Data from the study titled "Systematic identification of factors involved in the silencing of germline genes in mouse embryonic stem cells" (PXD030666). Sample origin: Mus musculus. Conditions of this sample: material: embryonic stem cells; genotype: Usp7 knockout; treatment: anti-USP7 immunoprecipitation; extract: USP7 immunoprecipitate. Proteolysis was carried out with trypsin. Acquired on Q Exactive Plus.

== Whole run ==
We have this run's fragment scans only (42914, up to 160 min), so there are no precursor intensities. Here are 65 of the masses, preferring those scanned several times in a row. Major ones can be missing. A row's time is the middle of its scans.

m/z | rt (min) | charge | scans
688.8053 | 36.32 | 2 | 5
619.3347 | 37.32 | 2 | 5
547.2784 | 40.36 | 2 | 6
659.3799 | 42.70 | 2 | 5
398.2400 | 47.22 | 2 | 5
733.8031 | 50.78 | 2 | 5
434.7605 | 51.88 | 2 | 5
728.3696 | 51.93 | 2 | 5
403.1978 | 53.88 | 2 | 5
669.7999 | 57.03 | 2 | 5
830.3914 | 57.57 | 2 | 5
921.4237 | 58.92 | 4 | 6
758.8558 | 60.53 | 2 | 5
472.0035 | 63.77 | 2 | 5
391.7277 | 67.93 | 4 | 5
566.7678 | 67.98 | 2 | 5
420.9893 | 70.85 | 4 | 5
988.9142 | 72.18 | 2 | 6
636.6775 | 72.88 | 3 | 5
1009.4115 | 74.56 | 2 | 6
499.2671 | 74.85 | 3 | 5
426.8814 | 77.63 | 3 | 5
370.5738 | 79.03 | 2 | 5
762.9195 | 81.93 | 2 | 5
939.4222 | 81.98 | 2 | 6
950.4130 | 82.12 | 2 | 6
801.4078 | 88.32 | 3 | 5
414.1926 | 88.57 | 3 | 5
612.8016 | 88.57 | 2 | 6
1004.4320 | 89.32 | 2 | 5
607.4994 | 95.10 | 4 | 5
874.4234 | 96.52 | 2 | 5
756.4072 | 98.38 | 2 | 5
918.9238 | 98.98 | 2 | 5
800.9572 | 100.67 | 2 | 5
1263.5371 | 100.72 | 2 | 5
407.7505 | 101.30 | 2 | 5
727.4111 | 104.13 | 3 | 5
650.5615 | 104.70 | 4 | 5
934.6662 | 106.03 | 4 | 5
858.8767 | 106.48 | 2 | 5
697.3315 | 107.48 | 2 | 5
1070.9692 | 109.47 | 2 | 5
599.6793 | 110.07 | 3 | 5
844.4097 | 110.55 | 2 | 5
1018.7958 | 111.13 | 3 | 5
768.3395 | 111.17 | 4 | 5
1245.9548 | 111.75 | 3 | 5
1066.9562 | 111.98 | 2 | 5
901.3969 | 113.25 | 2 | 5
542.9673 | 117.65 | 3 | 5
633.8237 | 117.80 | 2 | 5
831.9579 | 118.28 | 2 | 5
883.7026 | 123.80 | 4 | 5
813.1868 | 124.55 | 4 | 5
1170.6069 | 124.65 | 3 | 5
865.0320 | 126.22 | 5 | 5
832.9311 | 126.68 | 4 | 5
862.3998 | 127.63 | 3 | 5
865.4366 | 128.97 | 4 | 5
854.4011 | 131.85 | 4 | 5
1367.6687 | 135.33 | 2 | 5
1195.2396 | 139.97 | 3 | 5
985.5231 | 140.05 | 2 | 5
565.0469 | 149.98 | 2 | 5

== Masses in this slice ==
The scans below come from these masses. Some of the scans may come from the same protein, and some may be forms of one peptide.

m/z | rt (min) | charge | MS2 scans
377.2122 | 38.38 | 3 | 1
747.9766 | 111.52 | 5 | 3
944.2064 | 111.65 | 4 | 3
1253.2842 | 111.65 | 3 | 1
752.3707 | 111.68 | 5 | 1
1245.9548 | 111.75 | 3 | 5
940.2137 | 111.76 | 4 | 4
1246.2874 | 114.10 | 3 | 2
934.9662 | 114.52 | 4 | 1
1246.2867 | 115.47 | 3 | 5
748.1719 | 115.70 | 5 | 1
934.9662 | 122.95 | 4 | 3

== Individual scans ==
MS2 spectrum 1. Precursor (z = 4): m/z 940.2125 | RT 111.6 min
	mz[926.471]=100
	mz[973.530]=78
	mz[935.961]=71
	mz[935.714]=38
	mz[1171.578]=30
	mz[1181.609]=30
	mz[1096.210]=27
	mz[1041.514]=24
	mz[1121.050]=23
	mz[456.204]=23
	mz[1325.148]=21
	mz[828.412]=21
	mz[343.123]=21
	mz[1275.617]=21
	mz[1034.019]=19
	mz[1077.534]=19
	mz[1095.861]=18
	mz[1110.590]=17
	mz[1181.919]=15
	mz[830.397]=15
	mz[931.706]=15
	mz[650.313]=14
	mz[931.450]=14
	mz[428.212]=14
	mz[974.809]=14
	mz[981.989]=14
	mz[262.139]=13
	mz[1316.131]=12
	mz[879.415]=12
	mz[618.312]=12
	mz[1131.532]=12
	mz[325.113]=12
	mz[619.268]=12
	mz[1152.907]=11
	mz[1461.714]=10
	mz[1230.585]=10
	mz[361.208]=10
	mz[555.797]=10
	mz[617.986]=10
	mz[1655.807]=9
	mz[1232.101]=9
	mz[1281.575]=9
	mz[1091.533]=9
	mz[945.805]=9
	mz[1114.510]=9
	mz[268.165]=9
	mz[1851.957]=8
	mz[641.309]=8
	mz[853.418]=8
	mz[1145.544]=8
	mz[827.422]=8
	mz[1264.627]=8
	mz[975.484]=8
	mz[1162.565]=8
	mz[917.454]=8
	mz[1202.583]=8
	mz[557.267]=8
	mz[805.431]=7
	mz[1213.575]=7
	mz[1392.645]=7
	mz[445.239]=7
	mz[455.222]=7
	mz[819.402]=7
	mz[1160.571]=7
Peptide: no reliable match

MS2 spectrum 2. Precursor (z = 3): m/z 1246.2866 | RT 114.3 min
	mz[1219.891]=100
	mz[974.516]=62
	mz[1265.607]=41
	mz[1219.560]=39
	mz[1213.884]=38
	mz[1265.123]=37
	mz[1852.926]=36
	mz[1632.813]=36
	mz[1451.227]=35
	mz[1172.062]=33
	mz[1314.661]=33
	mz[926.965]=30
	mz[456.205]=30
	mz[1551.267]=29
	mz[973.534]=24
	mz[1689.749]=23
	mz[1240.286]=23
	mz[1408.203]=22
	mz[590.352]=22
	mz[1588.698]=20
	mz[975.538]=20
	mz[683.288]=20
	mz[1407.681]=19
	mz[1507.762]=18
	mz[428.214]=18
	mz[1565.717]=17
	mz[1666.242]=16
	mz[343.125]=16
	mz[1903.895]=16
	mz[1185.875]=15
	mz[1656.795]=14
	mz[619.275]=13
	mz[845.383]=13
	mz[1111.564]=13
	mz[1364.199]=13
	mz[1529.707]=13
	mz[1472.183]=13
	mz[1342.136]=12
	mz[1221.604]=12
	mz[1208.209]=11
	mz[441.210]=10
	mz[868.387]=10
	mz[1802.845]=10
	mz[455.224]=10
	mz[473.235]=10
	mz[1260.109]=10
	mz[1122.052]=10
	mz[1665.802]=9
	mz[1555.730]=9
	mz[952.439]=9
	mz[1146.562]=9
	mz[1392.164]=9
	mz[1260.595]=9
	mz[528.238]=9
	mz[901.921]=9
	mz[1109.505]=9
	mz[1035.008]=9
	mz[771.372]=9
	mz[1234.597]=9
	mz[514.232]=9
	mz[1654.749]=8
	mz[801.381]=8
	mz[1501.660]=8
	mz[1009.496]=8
Peptide: QSSGLYSLSSVVSVTSSSQPVTC[+57.0215]NVAHPATN[+0.9840]TKVDK
Reliability: fairly confident
Next best: none close
Peak assignments: y(5)+ 590.35, y(9)+ 974.52, y(10)+ 1111.56, y(14)+ 1555.73, y(15)+ 1656.80, y(17)+ 1852.93, y(17)++ 926.97, y(22)++ 1172.06, y(23)++ 1221.60, y(24)++ 1265.12, y(25)++ 1314.66, y(26)++ 1364.20, y(27)++ 1407.68, y(28)++ 1451.23, y(29)++ 1507.76, y(30)++ 1551.27, y(31)++ 1632.81, b(5)+ 473.24, b(4)-NH3+ 343.13, b(5)-H2O+ 455.22, b(5)-NH3+ 456.21, b(6)-NH3+ 619.28, b(31)-NH3++ 1565.72, prec-H2O+++ 1240.29

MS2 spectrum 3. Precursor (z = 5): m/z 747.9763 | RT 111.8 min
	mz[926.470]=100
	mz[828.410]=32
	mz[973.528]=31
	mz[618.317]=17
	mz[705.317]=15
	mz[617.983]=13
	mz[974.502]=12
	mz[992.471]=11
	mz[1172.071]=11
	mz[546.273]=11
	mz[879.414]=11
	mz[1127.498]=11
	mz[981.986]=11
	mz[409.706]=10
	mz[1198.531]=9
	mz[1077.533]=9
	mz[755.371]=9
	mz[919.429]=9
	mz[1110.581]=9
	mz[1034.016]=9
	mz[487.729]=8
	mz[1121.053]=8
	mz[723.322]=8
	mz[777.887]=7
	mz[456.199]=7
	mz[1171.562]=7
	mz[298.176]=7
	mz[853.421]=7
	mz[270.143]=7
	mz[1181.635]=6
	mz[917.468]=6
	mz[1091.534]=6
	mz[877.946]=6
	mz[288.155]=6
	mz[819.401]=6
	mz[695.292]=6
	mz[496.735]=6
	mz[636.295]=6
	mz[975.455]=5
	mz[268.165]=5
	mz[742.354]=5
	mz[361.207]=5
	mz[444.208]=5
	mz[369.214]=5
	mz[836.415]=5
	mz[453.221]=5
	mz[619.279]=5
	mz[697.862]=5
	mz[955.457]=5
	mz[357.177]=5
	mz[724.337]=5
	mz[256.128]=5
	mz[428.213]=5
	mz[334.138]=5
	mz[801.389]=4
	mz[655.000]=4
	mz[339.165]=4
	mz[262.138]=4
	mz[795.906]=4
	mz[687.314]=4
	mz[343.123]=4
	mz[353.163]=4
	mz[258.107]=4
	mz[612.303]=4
Against scan 2, the neutral mass is about 0.99 Da lighter. Shifted by that mass, divided by the ion's charge: that scan's y(9)+ to 973.53, y(10)+ to 1110.58, y(17)++ to 926.47, y(22)++ to 1171.56.
Peptide: QSSGLYSLSSVVSVTSSSQPVTC[+57.0215]NVAHPATNTKVDK
Reliability: fairly confident
Next best: none close
Peak assignments: y(2)+ 262.14, y(3)+ 361.21, y(9)+ 973.53, y(10)+ 1110.58, y(11)+ 1181.64, y(13)++ 697.86, y(14)++ 777.89, y(15)++ 828.41, y(16)++ 877.95, y(17)++ 926.47, y(17)+++ 617.98, y(19)++ 1034.02, y(20)++ 1077.53, y(21)++ 1121.05, y(22)++ 1171.56, b(6)+ 636.30, b(7)+ 723.32, b(8)+ 836.42, y(17)-H2O++ 917.47, y(18)-NH3++ 981.99, b(4)-NH3+ 343.12, b(6)-NH3+ 619.28, b(7)-H2O+ 705.32, b(10)-H2O+ 992.47, b(11)-H2O+ 1091.53, internal PAT 270.14, internal SLS 288.16, internal PVT 298.18, y(17)+++ M+1 618.32, y(22)++ M+1 1172.07

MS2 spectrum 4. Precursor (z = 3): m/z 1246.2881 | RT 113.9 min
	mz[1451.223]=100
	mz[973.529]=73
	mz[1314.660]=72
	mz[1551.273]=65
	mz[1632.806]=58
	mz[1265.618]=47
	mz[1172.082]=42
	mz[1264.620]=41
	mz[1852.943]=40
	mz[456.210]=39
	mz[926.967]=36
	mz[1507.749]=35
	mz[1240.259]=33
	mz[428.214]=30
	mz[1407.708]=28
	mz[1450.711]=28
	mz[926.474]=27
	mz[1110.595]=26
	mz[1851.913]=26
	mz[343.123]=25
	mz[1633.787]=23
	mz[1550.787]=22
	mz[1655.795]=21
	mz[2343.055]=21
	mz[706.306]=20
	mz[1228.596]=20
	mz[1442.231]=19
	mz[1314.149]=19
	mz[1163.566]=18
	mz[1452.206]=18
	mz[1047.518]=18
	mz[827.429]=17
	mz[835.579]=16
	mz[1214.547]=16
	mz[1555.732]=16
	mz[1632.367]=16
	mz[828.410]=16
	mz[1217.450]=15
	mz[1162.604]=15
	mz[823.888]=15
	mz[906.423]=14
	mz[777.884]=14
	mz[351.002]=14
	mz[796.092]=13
Peptide: QSSGLYSLSSVVSVTSSSQ[+0.9840]PVTC[+57.0215]NVAHPATNTKVDK
Reliability: doubtful
Next best: QSSGLYSLSSVVSVTSSSQPVTC[+57.0215]N[+0.9840]VAHPATNTKVDK, doubtful
Peak assignments (top candidate): y(9)+ 973.53, y(10)+ 1110.60, y(14)++ 777.88, y(15)+ 1655.80, y(15)++ 828.41, y(17)+ 1851.91, y(17)++ 926.47, y(22)++ 1172.08, y(25)++ 1314.66, y(27)++ 1407.71, y(28)++ 1451.22, y(29)++ 1507.75, y(30)++ 1551.27, y(31)++ 1632.81, y(22)-NH3++ 1163.57, y(28)-H2O++ 1442.23, b(4)-NH3+ 343.12, b(5)-NH3+ 456.21, b(7)-NH3+ 706.31, b(9)-NH3+ 906.42, prec-H2O+++ 1240.26

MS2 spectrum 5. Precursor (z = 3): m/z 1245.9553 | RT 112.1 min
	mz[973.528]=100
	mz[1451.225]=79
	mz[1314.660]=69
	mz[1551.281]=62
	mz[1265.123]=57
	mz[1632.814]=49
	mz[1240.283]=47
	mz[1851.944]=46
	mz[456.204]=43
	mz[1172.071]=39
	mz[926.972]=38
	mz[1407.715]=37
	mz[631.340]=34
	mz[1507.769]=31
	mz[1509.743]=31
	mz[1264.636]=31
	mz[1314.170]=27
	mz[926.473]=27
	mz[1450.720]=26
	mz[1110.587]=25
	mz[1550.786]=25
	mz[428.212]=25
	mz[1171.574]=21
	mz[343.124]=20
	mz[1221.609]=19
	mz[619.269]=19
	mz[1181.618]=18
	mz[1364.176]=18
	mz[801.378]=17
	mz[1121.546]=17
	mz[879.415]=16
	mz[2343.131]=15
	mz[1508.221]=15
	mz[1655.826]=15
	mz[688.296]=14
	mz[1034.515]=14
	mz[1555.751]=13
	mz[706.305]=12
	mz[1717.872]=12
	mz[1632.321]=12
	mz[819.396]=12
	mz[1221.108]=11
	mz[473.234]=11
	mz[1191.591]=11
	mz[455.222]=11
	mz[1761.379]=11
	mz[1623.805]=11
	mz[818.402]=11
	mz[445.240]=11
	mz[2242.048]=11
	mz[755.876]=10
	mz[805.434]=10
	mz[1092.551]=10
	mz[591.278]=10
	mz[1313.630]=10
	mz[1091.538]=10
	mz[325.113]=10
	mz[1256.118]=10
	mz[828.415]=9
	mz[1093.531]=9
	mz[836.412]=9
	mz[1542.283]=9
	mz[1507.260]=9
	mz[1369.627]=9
Same neutral mass as scan 3, at another charge and at about the same time. Shared peaks include that scan's b(8)+, y(9)+, y(10)+, y(11)+, y(15)++, y(17)++ and y(22)++.
Peptide: QSSGLYSLSSVVSVTSSSQPVTC[+57.0215]NVAHPATNTKVDK
Reliability: fairly confident
Next best: none close
Peak assignments: y(7)+ 805.43, y(9)+ 973.53, y(10)+ 1110.59, y(11)+ 1181.62, y(15)+ 1655.83, y(15)++ 828.42, y(17)+ 1851.94, y(17)++ 926.47, y(22)++ 1171.57, y(23)++ 1221.11, y(24)++ 1264.64, y(25)++ 1314.17, y(28)++ 1450.72, y(29)++ 1507.26, y(30)++ 1550.79, y(31)++ 1632.32, b(5)+ 473.23, b(8)+ 836.41, y(24)-NH3++ 1256.12, y(30)-NH3++ 1542.28, y(31)-NH3++ 1623.81, b(4)-NH3+ 343.12, b(5)-H2O+ 455.22, b(5)-NH3+ 456.20, b(6)-NH3+ 619.27, b(7)-NH3+ 706.31, b(8)-H2O+ 818.40, b(8)-NH3+ 819.40, b(11)-H2O+ 1091.54, b(12)-NH3+ 1191.59, b(30)-NH3++ 1508.22, a(5)+ 445.24, prec-NH3+++ 1240.28, y(17)++ M+1 926.97, y(22)++ M+1 1172.07, y(23)++ M+1 1221.61, y(25)++ M+1 1314.66, y(28)++ M+1 1451.23, y(29)++ M+1 1507.77, y(30)++ M+1 1551.28

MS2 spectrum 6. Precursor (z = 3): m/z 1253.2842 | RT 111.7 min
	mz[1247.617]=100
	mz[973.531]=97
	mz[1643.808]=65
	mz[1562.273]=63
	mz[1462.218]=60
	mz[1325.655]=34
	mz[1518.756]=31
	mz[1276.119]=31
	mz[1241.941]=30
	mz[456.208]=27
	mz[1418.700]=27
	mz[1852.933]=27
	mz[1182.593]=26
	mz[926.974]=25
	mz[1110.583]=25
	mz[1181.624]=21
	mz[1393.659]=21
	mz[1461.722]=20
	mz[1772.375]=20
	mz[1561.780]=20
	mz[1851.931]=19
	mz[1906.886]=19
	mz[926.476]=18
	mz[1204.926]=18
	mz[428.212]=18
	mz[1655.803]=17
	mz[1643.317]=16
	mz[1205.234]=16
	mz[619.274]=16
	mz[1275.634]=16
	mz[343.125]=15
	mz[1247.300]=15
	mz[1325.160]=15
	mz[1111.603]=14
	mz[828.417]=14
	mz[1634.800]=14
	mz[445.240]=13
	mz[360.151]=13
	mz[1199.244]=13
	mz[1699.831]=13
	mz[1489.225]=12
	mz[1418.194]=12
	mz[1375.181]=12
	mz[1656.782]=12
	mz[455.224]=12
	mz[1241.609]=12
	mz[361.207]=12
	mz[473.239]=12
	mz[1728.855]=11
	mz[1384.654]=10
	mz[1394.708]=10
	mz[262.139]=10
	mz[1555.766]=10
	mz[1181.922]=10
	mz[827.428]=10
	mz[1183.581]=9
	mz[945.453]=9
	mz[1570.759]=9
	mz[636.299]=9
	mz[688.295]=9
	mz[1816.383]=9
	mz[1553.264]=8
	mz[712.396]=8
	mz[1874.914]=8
Peptide: not identified

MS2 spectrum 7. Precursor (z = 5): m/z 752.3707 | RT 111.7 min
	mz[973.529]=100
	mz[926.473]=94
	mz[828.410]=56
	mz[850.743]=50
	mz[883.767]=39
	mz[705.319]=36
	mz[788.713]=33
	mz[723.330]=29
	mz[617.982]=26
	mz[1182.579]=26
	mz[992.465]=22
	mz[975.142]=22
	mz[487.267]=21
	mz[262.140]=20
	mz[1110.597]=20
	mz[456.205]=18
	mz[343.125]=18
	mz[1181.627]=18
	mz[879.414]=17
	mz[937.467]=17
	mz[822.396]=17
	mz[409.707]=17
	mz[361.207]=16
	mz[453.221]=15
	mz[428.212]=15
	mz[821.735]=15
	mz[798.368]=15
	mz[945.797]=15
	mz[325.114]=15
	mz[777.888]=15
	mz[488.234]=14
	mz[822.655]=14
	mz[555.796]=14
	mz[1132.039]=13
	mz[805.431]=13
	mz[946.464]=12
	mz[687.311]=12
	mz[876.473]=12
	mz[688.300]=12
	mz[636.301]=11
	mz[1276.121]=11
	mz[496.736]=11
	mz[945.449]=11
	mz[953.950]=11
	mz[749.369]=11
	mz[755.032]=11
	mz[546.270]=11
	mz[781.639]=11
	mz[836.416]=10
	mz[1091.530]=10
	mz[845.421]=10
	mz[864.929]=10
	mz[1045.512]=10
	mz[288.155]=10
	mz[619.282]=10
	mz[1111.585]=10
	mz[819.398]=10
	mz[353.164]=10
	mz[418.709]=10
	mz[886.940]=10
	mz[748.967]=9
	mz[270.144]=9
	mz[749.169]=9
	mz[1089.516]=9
Peptide: no reliable match

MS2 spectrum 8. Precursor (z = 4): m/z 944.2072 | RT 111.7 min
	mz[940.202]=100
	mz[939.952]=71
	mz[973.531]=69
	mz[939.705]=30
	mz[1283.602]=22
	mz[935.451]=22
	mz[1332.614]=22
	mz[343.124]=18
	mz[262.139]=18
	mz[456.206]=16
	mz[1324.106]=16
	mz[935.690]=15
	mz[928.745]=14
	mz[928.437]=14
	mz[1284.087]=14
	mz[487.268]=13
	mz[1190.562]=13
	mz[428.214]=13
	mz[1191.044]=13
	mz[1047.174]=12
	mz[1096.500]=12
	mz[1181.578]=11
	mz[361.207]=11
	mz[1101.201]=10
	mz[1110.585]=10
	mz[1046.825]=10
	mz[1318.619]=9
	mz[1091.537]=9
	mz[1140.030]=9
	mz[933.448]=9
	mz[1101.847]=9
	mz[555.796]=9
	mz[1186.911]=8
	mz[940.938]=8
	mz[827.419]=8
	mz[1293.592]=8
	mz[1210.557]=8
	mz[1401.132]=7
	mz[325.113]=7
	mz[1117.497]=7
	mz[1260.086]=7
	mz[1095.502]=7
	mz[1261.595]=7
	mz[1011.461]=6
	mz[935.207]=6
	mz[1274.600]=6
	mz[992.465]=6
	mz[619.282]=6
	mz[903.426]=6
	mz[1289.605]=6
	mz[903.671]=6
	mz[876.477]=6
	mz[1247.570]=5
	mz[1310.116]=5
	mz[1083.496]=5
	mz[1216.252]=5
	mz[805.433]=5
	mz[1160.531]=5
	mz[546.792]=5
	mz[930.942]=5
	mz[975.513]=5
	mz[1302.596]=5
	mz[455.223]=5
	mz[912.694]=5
Peptide: none found

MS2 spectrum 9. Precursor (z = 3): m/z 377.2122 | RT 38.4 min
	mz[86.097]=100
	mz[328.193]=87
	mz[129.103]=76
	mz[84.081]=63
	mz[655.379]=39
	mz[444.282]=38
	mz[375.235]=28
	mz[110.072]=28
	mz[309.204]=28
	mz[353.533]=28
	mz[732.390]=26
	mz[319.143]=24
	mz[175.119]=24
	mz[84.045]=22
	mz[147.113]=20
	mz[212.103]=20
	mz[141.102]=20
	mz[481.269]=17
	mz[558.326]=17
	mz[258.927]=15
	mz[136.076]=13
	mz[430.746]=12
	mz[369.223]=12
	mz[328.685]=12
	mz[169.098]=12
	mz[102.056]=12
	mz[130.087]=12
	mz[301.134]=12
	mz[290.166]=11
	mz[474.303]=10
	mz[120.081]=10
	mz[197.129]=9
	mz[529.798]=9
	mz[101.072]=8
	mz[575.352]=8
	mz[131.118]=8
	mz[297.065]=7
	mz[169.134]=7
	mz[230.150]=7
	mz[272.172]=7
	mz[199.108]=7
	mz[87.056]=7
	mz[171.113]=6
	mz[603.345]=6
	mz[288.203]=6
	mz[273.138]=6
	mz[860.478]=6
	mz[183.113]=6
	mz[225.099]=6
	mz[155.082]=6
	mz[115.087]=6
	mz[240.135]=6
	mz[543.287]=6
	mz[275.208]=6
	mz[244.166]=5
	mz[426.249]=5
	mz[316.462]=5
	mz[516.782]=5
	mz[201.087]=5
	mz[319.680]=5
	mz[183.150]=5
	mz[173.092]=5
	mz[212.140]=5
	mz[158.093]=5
Peptide: APTKEEVSLR
Reliability: confident
Next best: none close
Protein: Abnormal spindle-like microcephaly-associated protein homolog (Aspm, Q8CJ27)
Peak assignments: y(1)+ 175.12, y(2)+ 288.20, y(3)+ 375.24, y(4)+ 474.30, y(5)+ 603.35, y(6)+ 732.39, y(7)+ 860.48, y(7)++ 430.75, y(8)++ 481.27, y(9)++ 529.80, y(9)+++ 353.53, b(2)+ 169.10, y(1)-NH3+ 158.09, a(2)+ 141.10, imm. E-H2O 84.05, imm. K-NH3 84.08, imm. L/I 86.10, imm. E 102.06

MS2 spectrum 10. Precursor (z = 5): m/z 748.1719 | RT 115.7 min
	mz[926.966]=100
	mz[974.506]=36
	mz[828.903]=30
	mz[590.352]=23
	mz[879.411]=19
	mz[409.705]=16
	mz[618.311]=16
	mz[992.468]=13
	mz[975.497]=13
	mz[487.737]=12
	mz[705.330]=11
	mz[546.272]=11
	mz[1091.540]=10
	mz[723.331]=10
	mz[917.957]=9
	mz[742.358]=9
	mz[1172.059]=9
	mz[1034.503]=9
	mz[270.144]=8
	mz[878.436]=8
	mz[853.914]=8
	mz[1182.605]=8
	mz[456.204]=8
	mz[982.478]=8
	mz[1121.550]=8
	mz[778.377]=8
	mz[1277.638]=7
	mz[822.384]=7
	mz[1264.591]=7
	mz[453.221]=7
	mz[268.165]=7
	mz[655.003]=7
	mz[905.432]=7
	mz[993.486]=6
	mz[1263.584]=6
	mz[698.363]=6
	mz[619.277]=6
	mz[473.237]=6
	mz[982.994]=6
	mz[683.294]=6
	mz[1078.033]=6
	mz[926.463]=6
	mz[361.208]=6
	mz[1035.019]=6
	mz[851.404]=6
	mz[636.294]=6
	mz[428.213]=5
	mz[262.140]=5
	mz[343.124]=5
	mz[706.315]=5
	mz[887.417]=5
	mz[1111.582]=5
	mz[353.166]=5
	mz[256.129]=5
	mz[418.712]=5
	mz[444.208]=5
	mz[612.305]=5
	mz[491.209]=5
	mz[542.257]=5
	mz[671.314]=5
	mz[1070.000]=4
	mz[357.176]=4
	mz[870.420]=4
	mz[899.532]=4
The same neutral mass as scan 2, in a different charge state. Shared peaks include that scan's b(5)+, y(5)+, y(9)+, y(10)+, y(17)++ and y(22)++.
Peptide: QSSGLYSLSSVVSVTSSSQPVTC[+57.0215]NVAHPATN[+0.9840]TKVDK
Reliability: fairly confident
Next best: none close
Peak assignments: y(2)+ 262.14, y(3)+ 361.21, y(5)+ 590.35, y(9)+ 974.51, y(10)+ 1111.58, y(11)+ 1182.61, y(13)++ 698.36, y(14)++ 778.38, y(15)++ 828.90, y(16)++ 878.44, y(17)++ 926.97, y(17)+++ 618.31, y(19)++ 1034.50, y(20)++ 1078.03, y(21)++ 1121.55, y(22)++ 1172.06, b(5)+ 473.24, b(6)+ 636.29, b(7)+ 723.33, y(17)-H2O++ 917.96, y(18)-NH3++ 982.48, b(4)-NH3+ 343.12, b(5)-NH3+ 456.20, b(6)-NH3+ 619.28, b(7)-H2O+ 705.33, b(7)-NH3+ 706.32, b(9)-H2O+ 905.43, b(10)-H2O+ 992.47, b(11)-H2O+ 1091.54, b(13)-H2O+ 1277.64, internal PAT 270.14, internal PVTC[+57.0215]NV 671.31

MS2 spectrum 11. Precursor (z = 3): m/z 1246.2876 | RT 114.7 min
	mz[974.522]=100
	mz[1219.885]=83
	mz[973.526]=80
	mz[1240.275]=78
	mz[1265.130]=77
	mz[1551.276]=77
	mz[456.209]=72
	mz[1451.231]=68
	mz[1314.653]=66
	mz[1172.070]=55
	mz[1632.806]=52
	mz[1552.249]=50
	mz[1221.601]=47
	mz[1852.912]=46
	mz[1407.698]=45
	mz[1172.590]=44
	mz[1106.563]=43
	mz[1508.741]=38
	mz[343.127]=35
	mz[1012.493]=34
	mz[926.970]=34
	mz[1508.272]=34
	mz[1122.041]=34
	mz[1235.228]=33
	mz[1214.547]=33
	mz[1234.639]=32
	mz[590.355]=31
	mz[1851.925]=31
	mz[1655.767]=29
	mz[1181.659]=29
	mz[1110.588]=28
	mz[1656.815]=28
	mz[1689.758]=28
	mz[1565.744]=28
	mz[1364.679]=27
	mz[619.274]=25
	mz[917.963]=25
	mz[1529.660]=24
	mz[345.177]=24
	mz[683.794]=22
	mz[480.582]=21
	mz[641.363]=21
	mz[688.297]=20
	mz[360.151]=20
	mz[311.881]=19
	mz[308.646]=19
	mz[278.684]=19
Same precursor as scan 2 and at about the same time. A modification may sit on another residue here, which would move the fragments between the two sites. Shared peaks include scan 2's y(22)++, y(23)++, y(24)++, y(25)++, y(27)++, y(28)++, y(30)++ and y(31)++.
Peptide: QSSGLYSLSSVVSVTSSSQPVTC[+57.0215]N[+0.9840]VAHPATNTKVDK
Reliability: leaning
Next best: none close
Peak assignments: y(5)+ 590.36, y(9)+ 973.53, y(10)+ 1110.59, y(15)+ 1656.82, y(17)+ 1852.91, y(17)++ 926.97, y(22)++ 1172.07, y(23)++ 1221.60, y(24)++ 1265.13, y(25)++ 1314.65, y(27)++ 1407.70, y(28)++ 1451.23, y(30)++ 1551.28, y(31)++ 1632.81, b(4)+ 360.15, y(17)-H2O++ 917.96, b(4)-NH3+ 343.13, b(5)-NH3+ 456.21, b(6)-NH3+ 619.27, b(16)-NH3+ 1565.74, b(30)-NH3++ 1508.74, prec-H2O+++ 1240.28, internal SSGL 345.18

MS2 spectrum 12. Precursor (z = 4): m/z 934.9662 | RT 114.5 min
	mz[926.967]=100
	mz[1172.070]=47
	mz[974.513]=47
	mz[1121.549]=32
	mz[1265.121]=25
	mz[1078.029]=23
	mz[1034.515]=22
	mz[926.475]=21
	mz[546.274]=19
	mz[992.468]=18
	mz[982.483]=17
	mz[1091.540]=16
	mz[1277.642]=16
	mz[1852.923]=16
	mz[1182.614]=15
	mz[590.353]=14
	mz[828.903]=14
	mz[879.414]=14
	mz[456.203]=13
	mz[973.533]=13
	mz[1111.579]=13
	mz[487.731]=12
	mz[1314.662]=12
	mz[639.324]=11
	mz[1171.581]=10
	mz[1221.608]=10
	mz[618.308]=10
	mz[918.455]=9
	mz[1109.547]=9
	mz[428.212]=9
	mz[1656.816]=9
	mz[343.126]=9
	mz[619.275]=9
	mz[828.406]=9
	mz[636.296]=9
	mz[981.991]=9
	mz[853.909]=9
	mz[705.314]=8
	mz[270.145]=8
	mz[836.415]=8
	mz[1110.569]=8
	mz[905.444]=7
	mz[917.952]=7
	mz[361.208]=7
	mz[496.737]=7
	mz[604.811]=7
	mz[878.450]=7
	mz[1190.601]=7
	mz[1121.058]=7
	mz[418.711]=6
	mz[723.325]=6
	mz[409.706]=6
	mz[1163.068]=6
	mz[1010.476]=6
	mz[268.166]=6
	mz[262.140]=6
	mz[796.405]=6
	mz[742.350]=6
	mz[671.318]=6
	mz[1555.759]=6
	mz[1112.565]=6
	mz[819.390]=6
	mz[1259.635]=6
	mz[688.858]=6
The same neutral mass as scan 2, in a different charge state and at about the same time. The peaks in common include that scan's y(14)+, y(15)+, y(17)+, y(17)++, y(22)++, y(23)++, y(24)++ and y(25)++.
Peptide: QSSGLYSLSSVVSVTSSSQPVTC[+57.0215]NVAHPATN[+0.9840]TKVDK
Reliability: fairly confident
Next best: none close
Peak assignments: y(2)+ 262.14, y(3)+ 361.21, y(5)+ 590.35, y(9)+ 974.51, y(10)+ 1111.58, y(11)+ 1182.61, y(14)+ 1555.76, y(15)+ 1656.82, y(15)++ 828.90, y(16)++ 878.45, y(17)+ 1852.92, y(17)++ 926.97, y(17)+++ 618.31, y(19)++ 1034.52, y(20)++ 1078.03, y(21)++ 1121.55, y(22)++ 1172.07, y(23)++ 1221.61, y(24)++ 1265.12, y(25)++ 1314.66, b(6)+ 636.30, b(7)+ 723.33, b(8)+ 836.42, b(10)+ 1010.48, b(11)+ 1109.55, y(17)-H2O++ 917.95, y(17)-NH3++ 918.46, y(18)-H2O++ 981.99, y(18)-NH3++ 982.48, y(22)-H2O++ 1163.07, b(4)-NH3+ 343.13, b(5)-NH3+ 456.20, b(6)-NH3+ 619.28, b(7)-H2O+ 705.31, b(8)-NH3+ 819.39, b(9)-H2O+ 905.44, b(10)-H2O+ 992.47, b(11)-H2O+ 1091.54, b(12)-H2O+ 1190.60, b(13)-H2O+ 1277.64, internal PAT 270.15, internal PVTC[+57.0215]NV 671.32

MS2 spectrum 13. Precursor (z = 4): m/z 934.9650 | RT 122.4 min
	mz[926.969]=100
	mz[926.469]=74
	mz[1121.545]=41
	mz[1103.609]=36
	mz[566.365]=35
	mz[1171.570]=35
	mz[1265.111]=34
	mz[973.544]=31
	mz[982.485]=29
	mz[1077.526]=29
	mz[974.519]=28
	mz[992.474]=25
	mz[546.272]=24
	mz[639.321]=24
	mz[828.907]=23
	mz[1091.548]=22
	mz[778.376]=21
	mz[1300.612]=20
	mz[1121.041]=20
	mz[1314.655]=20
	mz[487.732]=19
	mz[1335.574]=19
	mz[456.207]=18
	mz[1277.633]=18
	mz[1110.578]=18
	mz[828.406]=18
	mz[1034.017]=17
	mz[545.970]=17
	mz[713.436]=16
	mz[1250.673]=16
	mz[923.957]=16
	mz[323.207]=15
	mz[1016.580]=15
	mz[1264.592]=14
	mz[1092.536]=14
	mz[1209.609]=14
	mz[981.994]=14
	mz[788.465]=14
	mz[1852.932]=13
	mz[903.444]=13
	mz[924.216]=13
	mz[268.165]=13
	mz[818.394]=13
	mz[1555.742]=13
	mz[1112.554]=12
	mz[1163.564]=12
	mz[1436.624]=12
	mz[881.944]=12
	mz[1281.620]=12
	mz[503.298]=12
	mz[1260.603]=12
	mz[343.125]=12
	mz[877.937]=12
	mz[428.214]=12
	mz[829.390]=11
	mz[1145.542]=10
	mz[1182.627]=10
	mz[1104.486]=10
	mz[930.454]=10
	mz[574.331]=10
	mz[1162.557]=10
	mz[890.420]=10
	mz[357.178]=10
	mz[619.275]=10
Peptide: QSSGLYSLSSVVSVTSSSQPVTC[+57.0215]NVAHPATN[+0.9840]TKVDK
Reliability: doubtful
Next best: QSSGLYSLSSVVSVTSSSQPVTC[+57.0215]N[+0.9840]VAHPATNTKVDK, doubtful
Peak assignments (top candidate): y(9)+ 974.52, y(11)+ 1182.63, y(14)++ 778.38, y(15)++ 828.91, y(17)+ 1852.93, y(17)++ 926.97, y(21)++ 1121.55, y(24)++ 1265.11, y(25)++ 1314.66, y(18)-H2O++ 981.99, y(18)-NH3++ 982.49, y(22)-NH3++ 1163.56, b(4)-NH3+ 343.13, b(5)-NH3+ 456.21, b(6)-NH3+ 619.28, b(10)-H2O+ 992.47, b(11)-H2O+ 1091.55, b(13)-H2O+ 1277.63

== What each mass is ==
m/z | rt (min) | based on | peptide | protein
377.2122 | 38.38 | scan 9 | APTKEEVSLR | Aspm
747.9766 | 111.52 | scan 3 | QSSGLYSLSSVVSVTSSSQPVTC[+57.0215]NVAHPATNTKVDK | -
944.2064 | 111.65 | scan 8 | no label | -
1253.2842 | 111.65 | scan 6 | no label | -
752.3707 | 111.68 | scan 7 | no label | -
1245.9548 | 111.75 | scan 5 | QSSGLYSLSSVVSVTSSSQPVTC[+57.0215]NVAHPATNTKVDK | -
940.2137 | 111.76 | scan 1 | no label | -
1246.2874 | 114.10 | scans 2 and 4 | QSSGLYSLSSVVSVTSSSQPVTC[+57.0215]NVAHPATN[+0.9840]TKVDK | -
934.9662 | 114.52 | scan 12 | QSSGLYSLSSVVSVTSSSQPVTC[+57.0215]NVAHPATN[+0.9840]TKVDK | -
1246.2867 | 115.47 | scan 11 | QSSGLYSLSSVVSVTSSSQPVTC[+57.0215]N[+0.9840]VAHPATNTKVDK (uncertain) | -
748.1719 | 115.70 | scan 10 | QSSGLYSLSSVVSVTSSSQPVTC[+57.0215]NVAHPATN[+0.9840]TKVDK | -
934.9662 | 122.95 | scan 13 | QSSGLYSLSSVVSVTSSSQPVTC[+57.0215]NVAHPATN[+0.9840]TKVDK (only a guess) | -